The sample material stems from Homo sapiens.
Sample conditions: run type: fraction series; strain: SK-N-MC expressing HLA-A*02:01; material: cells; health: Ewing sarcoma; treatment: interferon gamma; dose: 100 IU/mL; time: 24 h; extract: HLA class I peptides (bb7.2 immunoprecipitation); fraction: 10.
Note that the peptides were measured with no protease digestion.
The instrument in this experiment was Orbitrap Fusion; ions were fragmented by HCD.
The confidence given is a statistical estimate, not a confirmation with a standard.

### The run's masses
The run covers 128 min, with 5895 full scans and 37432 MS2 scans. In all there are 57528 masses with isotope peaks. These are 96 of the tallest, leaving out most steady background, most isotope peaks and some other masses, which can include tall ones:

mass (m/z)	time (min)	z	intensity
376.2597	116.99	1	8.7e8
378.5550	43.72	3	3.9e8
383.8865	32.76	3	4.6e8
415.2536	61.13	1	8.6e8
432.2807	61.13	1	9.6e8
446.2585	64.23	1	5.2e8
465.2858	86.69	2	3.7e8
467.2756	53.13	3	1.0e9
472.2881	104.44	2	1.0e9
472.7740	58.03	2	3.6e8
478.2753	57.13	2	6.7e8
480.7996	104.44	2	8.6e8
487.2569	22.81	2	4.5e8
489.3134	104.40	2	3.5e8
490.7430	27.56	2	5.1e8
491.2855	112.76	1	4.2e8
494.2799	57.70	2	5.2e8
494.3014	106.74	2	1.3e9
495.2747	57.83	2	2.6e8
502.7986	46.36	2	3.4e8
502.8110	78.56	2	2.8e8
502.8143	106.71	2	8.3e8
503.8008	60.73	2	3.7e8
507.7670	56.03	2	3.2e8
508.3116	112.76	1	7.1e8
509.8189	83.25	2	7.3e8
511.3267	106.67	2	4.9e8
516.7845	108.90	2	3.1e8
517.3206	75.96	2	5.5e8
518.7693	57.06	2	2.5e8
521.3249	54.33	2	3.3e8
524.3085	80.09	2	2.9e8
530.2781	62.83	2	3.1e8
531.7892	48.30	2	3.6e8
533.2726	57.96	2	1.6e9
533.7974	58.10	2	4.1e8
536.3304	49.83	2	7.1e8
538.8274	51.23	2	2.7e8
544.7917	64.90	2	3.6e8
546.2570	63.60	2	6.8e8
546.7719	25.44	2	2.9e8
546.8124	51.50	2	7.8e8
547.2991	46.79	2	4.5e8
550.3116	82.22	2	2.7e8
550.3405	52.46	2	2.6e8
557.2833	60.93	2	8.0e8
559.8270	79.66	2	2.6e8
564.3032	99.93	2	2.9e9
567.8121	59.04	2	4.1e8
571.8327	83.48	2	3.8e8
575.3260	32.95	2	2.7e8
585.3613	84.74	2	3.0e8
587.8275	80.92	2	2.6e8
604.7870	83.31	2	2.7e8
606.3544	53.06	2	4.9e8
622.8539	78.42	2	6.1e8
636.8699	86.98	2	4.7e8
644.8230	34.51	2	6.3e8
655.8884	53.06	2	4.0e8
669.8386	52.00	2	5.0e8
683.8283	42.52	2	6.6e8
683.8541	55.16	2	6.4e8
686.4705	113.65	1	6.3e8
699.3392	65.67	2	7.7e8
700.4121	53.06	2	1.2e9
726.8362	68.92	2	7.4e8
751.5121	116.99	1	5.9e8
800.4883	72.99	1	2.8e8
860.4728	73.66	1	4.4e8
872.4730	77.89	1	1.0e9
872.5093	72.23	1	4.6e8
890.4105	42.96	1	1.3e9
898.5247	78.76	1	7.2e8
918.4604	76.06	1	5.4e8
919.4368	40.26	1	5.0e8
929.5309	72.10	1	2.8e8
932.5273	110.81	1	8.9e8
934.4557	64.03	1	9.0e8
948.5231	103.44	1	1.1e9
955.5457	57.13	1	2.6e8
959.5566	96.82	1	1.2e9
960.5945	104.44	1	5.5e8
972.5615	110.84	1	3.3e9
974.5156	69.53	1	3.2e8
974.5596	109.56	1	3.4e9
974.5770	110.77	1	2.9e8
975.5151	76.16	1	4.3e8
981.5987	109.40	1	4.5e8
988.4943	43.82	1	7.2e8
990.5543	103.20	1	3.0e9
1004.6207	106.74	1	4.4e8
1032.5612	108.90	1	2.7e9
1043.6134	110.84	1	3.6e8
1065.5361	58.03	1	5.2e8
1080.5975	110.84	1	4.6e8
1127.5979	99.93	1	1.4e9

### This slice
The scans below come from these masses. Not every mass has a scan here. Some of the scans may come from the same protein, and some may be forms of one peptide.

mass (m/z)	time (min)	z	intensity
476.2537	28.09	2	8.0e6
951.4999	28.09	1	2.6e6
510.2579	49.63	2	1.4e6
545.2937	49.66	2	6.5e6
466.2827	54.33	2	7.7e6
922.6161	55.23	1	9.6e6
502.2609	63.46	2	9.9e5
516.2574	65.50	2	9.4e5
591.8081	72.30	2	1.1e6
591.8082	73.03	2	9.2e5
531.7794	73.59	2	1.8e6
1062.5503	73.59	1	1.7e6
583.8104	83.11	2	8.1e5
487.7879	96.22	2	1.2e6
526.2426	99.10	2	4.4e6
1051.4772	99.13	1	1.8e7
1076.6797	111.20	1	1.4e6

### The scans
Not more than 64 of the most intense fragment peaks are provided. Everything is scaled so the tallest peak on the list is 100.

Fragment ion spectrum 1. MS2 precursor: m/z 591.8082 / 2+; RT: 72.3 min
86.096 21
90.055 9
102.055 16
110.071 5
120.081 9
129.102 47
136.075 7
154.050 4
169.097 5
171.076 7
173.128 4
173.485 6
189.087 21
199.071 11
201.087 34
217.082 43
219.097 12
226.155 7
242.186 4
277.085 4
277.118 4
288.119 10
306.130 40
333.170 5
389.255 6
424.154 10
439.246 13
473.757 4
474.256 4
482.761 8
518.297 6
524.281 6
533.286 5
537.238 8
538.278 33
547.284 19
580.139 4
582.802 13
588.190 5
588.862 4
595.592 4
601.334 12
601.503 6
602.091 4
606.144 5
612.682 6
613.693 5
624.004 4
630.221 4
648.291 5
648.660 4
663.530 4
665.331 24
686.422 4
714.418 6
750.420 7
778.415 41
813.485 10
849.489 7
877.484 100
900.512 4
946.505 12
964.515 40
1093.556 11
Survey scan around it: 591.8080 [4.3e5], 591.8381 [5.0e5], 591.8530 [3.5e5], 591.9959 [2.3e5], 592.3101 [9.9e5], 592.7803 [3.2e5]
Proposed peptide: KLFEM(+15.99)LVSEA (prob. 0.99)
Protein: FHF complex subunit HOOK-interacting protein 1B (FHIP1B, Q8N612)
Interpreted peaks: b_7 877.484, internal-SE 217.082, b_6 778.415, b_8 964.515, y_3 306.130, y_2-H2O 201.087, b_9-H2O++ 538.278, b_5 665.331, L/I immonium 86.096, internal-SE-CO 189.087, b_9++ 547.284, E immonium 102.055, precursor-H2O++ 582.802, b_7++ 439.246, y_2 219.097, b_5-CH4SO 601.334, b_8-H2O 946.505, internal-SE-H2O 199.071, b_9 1093.556, y_3-H2O 288.119, internal-FEM(+15.99) 424.154, b_7-CH4SO 813.485, F immonium 120.081, y_1 90.055, b_8++ 482.761, internal-LFEM(+15.99) 537.238, a_6 750.420, a_7 849.489, b_4 518.297, b_6-CH4SO 714.418, b_3 389.255, b_5++ 333.170, internal-EM(+15.99) 277.085, b_8-H2O++ isotope 474.256, internal-FE 277.118, b_8-H2O++ 473.757, b_8-CH4SO 900.512, b_2 242.186

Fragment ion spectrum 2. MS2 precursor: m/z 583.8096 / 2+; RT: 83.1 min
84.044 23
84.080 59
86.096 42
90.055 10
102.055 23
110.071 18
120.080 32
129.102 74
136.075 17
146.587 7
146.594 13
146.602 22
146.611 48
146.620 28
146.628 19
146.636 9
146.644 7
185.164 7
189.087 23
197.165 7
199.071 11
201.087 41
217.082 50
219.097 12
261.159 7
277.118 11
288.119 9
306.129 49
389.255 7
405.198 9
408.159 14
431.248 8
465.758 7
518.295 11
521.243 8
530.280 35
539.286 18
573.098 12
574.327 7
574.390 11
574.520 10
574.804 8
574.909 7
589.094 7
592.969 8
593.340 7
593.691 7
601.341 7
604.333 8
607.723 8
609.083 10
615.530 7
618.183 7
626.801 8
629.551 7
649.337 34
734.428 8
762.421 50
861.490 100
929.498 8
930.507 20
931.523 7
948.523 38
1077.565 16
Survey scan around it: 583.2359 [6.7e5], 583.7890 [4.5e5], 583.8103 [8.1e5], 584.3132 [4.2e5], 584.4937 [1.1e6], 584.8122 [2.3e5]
Against scan 1, the neutral mass is about 16.00 Da lighter. The peaks in common include scan 1's b_3, b_4, y_1, y_2 and y_3. Shifted by that mass, divided by the ion's charge: that scan's b_5 to 649.337, b_6 to 762.421, b_7 to 861.490, b_7++ to 431.248, b_8 to 948.523.
Proposed peptide: KLFEMLVSEA (prob. 0.99)
Protein: FHF complex subunit HOOK-interacting protein 1B (FHIP1B, Q8N612)
Interpreted peaks: b_7 861.490, K-NH3 immonium 84.080, internal-SE 217.082, b_6 762.421, y_3 306.129, L/I immonium 86.096, y_2-H2O 201.087, b_8 948.523, b_9-H2O++ 530.280, b_5 649.337, F immonium 120.080, internal-SE-CO 189.087, E immonium 102.055, E-H2O immonium 84.044, b_8-H2O 930.507, b_9++ 539.286, b_9 1077.565, internal-FEM 408.159, y_2 219.097, internal-FE 277.118, b_4 518.295, internal-SE-H2O 199.071, y_1 90.055, y_3-H2O 288.119, y_4 405.198, precursor-H2O++ 574.804, b_7++ 431.248, internal-LFEM 521.243, a_6 734.428, b_8-H2O++ 465.758, internal-LF 261.159, b_3 389.255

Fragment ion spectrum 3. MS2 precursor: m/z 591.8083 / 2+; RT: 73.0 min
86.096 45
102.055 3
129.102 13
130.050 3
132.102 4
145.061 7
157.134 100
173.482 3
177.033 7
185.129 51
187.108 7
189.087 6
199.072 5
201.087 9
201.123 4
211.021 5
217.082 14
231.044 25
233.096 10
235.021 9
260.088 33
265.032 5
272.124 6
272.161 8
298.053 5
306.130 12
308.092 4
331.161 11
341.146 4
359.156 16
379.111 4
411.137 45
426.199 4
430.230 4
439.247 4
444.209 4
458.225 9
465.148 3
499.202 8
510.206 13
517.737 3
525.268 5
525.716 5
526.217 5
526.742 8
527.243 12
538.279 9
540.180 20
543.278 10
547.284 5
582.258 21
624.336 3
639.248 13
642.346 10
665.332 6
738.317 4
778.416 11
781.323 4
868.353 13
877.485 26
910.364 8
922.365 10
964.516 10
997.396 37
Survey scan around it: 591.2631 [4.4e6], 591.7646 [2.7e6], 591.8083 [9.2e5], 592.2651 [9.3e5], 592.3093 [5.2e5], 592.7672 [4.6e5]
Same precursor as scan 1. Shared peaks include scan 1's b_5, b_6, b_7, b_7++, b_8, b_9++ and y_3.
Proposed peptide: KLFEM(+15.99)LVSEA (prob. 0.99)
Protein: FHF complex subunit HOOK-interacting protein 1B (FHIP1B, Q8N612)
Interpreted peaks: L/I immonium 86.096, b_7 877.485, y_3 306.130, b_6 778.416, b_8 964.516, y_2-H2O 201.087, b_9-H2O++ 538.279, b_5 665.332, b_9++ 547.284, b_7++ 439.247, E immonium 102.055

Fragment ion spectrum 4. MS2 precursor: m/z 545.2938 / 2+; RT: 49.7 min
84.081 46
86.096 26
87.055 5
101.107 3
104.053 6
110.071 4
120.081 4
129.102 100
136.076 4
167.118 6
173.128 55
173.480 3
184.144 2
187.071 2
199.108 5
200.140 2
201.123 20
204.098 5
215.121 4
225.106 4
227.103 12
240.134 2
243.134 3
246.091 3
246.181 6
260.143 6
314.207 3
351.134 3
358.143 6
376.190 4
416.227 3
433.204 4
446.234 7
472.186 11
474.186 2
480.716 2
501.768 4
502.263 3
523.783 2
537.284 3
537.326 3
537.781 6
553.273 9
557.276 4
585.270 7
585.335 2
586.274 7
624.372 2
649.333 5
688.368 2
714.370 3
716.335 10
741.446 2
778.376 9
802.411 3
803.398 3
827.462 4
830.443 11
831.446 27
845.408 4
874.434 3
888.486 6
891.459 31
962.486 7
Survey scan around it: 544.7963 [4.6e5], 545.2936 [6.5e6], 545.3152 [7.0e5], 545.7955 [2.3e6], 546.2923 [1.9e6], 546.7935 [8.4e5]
Proposed peptide: KMPEMNIKV (prob. 0.65)
Protein: Neuroblast differentiation-associated protein AHNAK (AHNAK, Q09666), if the peptide is right
Interpreted peaks: K-NH3 immonium 84.081, L/I immonium 86.096, y_7 830.443, y_2 246.181, M immonium 104.053, b_2 260.143, N immonium 87.055, a_1 101.107

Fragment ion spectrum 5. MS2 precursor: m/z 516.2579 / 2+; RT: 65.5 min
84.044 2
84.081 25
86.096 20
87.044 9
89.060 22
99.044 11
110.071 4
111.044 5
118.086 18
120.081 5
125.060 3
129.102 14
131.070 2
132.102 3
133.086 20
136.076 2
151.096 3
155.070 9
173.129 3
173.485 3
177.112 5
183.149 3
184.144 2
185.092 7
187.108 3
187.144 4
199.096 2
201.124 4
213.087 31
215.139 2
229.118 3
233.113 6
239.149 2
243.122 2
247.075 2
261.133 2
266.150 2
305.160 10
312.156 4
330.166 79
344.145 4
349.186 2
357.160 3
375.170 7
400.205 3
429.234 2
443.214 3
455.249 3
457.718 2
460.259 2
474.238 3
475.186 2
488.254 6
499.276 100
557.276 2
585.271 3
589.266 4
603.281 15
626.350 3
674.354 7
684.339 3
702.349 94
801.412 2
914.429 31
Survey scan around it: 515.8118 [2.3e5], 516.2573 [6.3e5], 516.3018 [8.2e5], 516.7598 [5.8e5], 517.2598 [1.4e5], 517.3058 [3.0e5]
Proposed peptide: KMDIDVPDV (prob. 0.99)
Protein: Neuroblast differentiation-associated protein AHNAK (AHNAK, Q09666)
Interpreted peaks: b_6 702.349, y_3 330.166, internal-PD 213.087, b_8 914.429, K-NH3 immonium 84.081, L/I immonium 86.096, y_1 118.086, b_5 603.281, a_6 674.354, b_3 375.170, internal-PD-CO 185.092, y_2 233.113, b_4 488.254, internal-DID 344.145, internal-DI-CO 201.124, y_3-H2O 312.156, b_3-H2O 357.160, b_6-H2O 684.339, internal-DI 229.118, b_5-H2O 585.271, b_7++ 400.205, internal-DIDV 443.214, a_4 460.259, internal-MD 247.075, y_4 429.234, internal-MDID 475.186, b_8++ 457.718

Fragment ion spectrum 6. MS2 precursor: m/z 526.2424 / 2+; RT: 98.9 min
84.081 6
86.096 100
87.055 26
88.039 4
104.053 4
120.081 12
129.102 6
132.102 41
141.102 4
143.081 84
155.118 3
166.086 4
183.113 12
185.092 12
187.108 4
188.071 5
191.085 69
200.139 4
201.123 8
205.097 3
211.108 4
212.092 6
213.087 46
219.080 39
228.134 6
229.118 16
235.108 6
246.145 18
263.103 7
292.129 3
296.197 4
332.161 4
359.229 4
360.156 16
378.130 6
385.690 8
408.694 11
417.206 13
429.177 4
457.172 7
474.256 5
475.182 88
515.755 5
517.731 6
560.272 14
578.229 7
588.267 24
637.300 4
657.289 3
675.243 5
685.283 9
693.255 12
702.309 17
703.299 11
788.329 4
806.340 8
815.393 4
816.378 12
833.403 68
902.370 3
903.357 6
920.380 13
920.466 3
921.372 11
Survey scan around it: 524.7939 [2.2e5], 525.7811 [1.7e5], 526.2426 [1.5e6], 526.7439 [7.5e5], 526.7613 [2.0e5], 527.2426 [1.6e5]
Proposed peptide: SMPDFDLNL (prob. 0.99)
Protein: Neuroblast differentiation-associated protein AHNAK (AHNAK, Q09666)
Interpreted peaks: L/I immonium 86.096, internal-PDFD 475.182, a_2 191.085, y_7 833.403, internal-PD 213.087, y_1 132.102, b_2 219.080, N immonium 87.055, internal-PDFDL 588.267, y_2 246.145, internal-PDFDLN 702.309, y_2-NH3 229.118, internal-PDF 360.156, b_8 920.380, y_7-NH3 816.378, F immonium 120.081, internal-PD-CO 185.092, b_6 693.255, b_7 806.340, b_5 578.229, internal-DF 263.103, internal-DFD 378.130, b_8-NH3 903.357, y_2-H2O 228.134, internal-DF-CO 235.108, precursor-NH3++ 517.731, y_4 474.256, b_6-H2O 675.243, b_7-H2O 788.329, y_7-H2O 815.393, M immonium 104.053, D immonium 88.039, y_3 359.229, b_8-H2O 902.370

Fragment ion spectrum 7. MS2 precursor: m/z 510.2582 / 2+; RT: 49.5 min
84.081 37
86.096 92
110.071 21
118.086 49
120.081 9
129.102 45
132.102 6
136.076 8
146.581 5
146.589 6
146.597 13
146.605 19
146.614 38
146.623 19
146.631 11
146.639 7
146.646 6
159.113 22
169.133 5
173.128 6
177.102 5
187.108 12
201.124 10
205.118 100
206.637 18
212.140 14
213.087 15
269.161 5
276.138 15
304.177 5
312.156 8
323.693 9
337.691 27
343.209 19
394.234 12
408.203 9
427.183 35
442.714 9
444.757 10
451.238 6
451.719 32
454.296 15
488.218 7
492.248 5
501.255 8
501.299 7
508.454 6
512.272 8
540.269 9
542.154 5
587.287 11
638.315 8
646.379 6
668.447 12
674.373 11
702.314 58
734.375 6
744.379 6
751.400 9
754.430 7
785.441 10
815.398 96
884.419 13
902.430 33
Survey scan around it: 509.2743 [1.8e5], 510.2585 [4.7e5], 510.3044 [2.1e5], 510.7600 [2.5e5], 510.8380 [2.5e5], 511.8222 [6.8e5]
Proposed peptide: KM(+15.99)PDVDISV (prob. 0.99)
Protein: Neuroblast differentiation-associated protein AHNAK (AHNAK, Q09666)
Interpreted peaks: y_2 205.118, b_7 815.398, L/I immonium 86.096, b_6 702.314, y_1 118.086, K-NH3 immonium 84.081, internal-PDVD 427.183, b_8 902.430, b_8++ 451.719, internal-PD 213.087, b_2 276.138, b_2-CH4SO 212.140, b_8-H2O 884.419, y_2-H2O 187.108, b_5 587.287, internal-IS 201.124, internal-PDVDI 540.269, b_8-H2O++ 442.714, b_7++ 408.203, b_7-CH4SO 751.400, b_6-CH4SO 638.315, precursor-H2O++ 501.255, internal-PDV 312.156, b_4 488.218, y_7 744.379, internal-IS-CO 173.128

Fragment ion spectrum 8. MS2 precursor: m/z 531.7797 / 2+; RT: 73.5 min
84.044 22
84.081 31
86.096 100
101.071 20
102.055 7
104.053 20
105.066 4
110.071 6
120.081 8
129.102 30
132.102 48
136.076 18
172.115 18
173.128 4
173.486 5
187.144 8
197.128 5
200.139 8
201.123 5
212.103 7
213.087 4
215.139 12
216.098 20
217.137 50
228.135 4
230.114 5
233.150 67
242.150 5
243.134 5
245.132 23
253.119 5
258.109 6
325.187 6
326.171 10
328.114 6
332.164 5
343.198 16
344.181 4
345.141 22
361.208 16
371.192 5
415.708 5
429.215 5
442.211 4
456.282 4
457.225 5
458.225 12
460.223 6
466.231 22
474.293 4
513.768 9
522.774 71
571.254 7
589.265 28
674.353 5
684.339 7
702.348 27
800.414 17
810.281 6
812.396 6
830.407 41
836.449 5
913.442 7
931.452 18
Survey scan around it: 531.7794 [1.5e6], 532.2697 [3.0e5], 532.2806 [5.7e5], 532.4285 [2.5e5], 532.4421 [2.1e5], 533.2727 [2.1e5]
Proposed peptide: MLSQEIQTL (prob. 0.99)
Protein: Fasciculation and elongation protein zeta-2 (FEZ2, Q9UHY8)
Interpreted peaks: L/I immonium 86.096, precursor-H2O++ 522.774, y_2 233.150, a_2 217.137, y_1 132.102, b_7 830.407, b_5 589.265, b_6 702.348, b_2 245.132, E-H2O immonium 84.044, internal-SQE 345.141, internal-SQ 216.098, M immonium 104.053, Q immonium 101.071, b_8 931.452, y_7-H2O 800.414, y_3 361.208, y_3-H2O 343.198, internal-LSQE 458.225, y_2-H2O 215.139, internal-QT-H2O 212.103, E immonium 102.055, b_8-H2O 913.442, b_6-H2O 684.339, b_5-H2O 571.254, internal-QE 258.109, b_7-H2O 812.396, b_4 460.223, internal-QEI 371.192, internal-IQ 242.150, internal-QT 230.114, a_6 674.353, b_3 332.164, internal-LS 201.123, internal-EI 243.134, y_3-NH3 344.181, internal-LS-CO 173.128, b_4-H2O 442.211, y_4 474.293, y_4-H2O 456.282

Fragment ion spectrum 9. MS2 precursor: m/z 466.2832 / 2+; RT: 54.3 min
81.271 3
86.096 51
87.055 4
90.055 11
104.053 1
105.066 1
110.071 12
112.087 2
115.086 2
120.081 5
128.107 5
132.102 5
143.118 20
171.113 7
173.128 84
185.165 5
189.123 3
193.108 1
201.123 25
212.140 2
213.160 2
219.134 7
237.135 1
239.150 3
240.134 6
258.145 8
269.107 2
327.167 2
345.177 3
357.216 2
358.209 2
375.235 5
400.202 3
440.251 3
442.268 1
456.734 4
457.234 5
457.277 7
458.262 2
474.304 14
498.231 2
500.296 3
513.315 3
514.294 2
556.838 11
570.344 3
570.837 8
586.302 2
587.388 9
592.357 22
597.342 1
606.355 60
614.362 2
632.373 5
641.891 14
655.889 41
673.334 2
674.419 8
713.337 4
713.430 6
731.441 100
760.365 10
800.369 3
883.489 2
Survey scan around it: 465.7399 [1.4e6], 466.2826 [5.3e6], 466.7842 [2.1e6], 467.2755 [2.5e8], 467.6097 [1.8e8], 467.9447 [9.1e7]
Proposed peptide: SIGSIVRTV (prob. 0.99)
Protein: Protocadherin Fat 4 (FAT4, Q6V0I7)
Interpreted peaks: y_7 731.441, a_2 173.128, L/I immonium 86.096, b_2 201.123, y_4 474.304, y_5 587.388, b_3 258.145, y_6 674.419, y_2 219.134, precursor-H2O++ 457.277, b_3-H2O 240.134, b_7 713.430, y_3 375.235, internal-IV-CO 185.165, b_5-H2O 440.251, b_4 345.177, internal-IV 213.160, y_3-NH3 358.209, b_4-H2O 327.167, R-NH3 immonium 112.087, b_7++ 357.216, b_5 458.262
Probably mixed in: GLSSSVHML, 2+, precursor 465.74. Ions: y_1 132.102, b_2 171.113, y_3 400.202, y_5 586.302, y_6 673.334, y_7 760.365

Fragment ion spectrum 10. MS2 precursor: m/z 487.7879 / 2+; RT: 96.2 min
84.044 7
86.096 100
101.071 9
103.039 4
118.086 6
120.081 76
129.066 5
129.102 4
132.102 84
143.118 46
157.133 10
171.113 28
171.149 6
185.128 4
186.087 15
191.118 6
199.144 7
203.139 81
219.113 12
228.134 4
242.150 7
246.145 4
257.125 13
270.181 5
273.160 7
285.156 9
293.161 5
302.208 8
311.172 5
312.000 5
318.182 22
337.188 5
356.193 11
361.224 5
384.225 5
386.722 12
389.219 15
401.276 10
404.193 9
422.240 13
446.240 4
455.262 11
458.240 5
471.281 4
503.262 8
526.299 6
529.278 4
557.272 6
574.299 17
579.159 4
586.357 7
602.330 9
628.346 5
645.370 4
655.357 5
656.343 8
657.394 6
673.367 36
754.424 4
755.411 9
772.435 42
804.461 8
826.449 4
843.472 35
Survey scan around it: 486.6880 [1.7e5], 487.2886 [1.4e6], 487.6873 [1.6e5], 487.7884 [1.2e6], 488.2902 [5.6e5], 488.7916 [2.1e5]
Proposed peptide: GLFAGQVVAL (prob. 0.99)
Protein: Sodium/potassium/calcium exchanger 3 (SLC24A3, Q9HC58)
Interpreted peaks: L/I immonium 86.096, y_1 132.102, y_2 203.139, F immonium 120.081, a_2 143.118, b_8 772.435, b_7 673.367, b_9 843.472, b_2 171.113, b_3 318.182, b_6 574.299, b_4 389.219, internal-GQ 186.087, internal-AGQ 257.125, internal-FA 219.113, internal-AGQV 356.193, y_4 401.276, b_8-NH3 755.411, Q immonium 101.071, internal-GQV 285.156, internal-FAGQ 404.193, y_8 804.461, y_3 302.208, b_7-NH3 656.343, internal-VV 199.144, Q-NH3 immonium 84.044, y_6 586.357, internal-FA-CO 191.118, internal-VV-CO 171.149, y_7 657.394, b_6-NH3 557.272, b_7-H2O 655.357, internal-VVA 270.181, a_4 361.224, internal-AG 129.066, internal-GQVV 384.225, y_2-H2O 185.128, b_8-H2O 754.424, b_9-NH3 826.449, internal-QV 228.134, b_5 446.240, a_7 645.370

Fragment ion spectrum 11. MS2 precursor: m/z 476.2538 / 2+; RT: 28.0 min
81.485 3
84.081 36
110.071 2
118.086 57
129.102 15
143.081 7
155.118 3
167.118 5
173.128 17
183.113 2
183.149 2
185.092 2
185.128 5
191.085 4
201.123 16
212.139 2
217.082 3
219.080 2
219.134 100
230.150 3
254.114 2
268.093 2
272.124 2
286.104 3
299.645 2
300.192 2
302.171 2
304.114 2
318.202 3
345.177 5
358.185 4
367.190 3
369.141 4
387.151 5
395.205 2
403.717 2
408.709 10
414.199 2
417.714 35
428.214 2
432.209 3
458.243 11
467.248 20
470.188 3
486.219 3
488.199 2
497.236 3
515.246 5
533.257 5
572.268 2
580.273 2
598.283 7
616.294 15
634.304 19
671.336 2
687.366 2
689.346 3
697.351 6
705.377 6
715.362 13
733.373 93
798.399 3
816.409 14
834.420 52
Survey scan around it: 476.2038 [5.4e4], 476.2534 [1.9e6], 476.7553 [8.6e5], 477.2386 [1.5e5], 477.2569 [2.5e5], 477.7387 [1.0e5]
Proposed peptide: KTDSTTVTV (prob. 0.99)
Protein: Protocadherin Fat 4 (FAT4, Q6V0I7)
Interpreted peaks: y_2 219.134, b_7 733.373, y_1 118.086, b_8 834.420, K-NH3 immonium 84.081, b_8++ 417.714, precursor-H2O++ 467.248, b_6 634.304, y_2-H2O 201.123, b_6-H2O 616.294, b_8-H2O 816.409, b_7-H2O 715.362, b_8-H2O++ 408.709, a_7 705.377, b_5 533.257, b_5-H2O 515.246, b_3 345.177, b_7-H2O++ 358.185, b_7++ 367.190, b_2 230.150, internal-TDS-H2O 286.104, b_4 432.209, internal-TD 217.082, y_3 318.202, y_3-H2O 300.192, b_2-H2O 212.139, internal-TDS 304.114, b_4-H2O 414.199, internal-TTV 302.171

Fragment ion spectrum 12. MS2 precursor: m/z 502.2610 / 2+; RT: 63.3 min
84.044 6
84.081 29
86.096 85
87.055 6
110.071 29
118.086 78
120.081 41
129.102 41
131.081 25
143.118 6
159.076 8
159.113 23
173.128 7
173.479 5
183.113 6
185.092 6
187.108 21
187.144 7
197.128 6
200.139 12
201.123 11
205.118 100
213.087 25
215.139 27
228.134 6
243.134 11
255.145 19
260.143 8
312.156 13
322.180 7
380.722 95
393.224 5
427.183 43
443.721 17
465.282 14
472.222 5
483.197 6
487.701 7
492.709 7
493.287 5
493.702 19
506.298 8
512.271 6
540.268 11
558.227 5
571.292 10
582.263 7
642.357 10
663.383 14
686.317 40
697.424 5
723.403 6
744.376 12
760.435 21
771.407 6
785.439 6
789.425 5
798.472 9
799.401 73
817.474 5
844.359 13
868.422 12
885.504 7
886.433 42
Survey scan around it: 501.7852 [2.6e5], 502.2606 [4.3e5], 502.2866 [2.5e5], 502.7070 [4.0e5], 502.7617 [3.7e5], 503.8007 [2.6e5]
Compared with scan 7, this peptide measures about 15.99 Da lighter. The peaks in common include scan 7's y_1, y_2 and y_7. Shifted by that mass: scan 7's b_2 to 260.143, b_4 to 472.222, b_5 to 571.292, b_6 to 686.317, b_7 to 799.401.
Proposed peptide: KMPDVDISV (prob. 0.99)
Protein: Neuroblast differentiation-associated protein AHNAK (AHNAK, Q09666)
Interpreted peaks: y_2 205.118, L/I immonium 86.096, y_1 118.086, b_7 799.401, internal-PDVD 427.183, b_8 886.433, b_6 686.317, K-NH3 immonium 84.081, internal-PD 213.087, y_2-H2O 187.108, b_8++ 443.721, internal-PDV 312.156, y_7 744.376, b_8-H2O 868.422, internal-IS 201.123, internal-PDVDI 540.268, b_5 571.292, b_2 260.143, internal-IS-CO 173.128, a_7 771.407, internal-PD-CO 185.092, internal-IS-H2O 183.113, b_4 472.222

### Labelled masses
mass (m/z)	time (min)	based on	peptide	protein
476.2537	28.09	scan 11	KTDSTTVTV	FAT4
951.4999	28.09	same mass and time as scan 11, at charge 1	KTDSTTVTV	FAT4
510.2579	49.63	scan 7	KM(+15.99)PDVDISV	AHNAK
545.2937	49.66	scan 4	KMPEMNIKV (uncertain)	AHNAK, if the peptide is right
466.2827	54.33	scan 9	SIGSIVRTV	FAT4
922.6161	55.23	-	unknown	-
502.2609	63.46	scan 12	KMPDVDISV	AHNAK
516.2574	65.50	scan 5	KMDIDVPDV	AHNAK
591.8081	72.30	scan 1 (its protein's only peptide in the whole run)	KLFEM(+15.99)LVSEA	FHIP1B (rests on one peptide)
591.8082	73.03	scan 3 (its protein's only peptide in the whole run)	KLFEM(+15.99)LVSEA	FHIP1B (rests on one peptide)
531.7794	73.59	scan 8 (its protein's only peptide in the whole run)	MLSQEIQTL	FEZ2 (rests on one peptide)
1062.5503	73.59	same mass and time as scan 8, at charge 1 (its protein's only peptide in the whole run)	MLSQEIQTL	FEZ2 (rests on one peptide)
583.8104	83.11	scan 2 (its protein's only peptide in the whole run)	KLFEMLVSEA	FHIP1B (rests on one peptide)
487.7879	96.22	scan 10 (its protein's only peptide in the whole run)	GLFAGQVVAL	SLC24A3 (rests on one peptide)
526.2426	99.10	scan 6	SMPDFDLNL	AHNAK
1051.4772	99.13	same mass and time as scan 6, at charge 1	SMPDFDLNL	AHNAK
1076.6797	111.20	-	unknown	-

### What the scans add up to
- Scans 5, 6, 7 and 12: 3 peptides of Neuroblast differentiation-associated protein AHNAK (AHNAK, Q09666). These scans cover residues 858-866, 3672-3680 and 5144-5152 of its 5890 residues. Scan 4 may belong here too.
- Scans 9 and 11: 2 peptides of Protocadherin Fat 4 (FAT4, Q6V0I7). These scans cover residues 2548-2556 and 3103-3111 of its 4981 residues.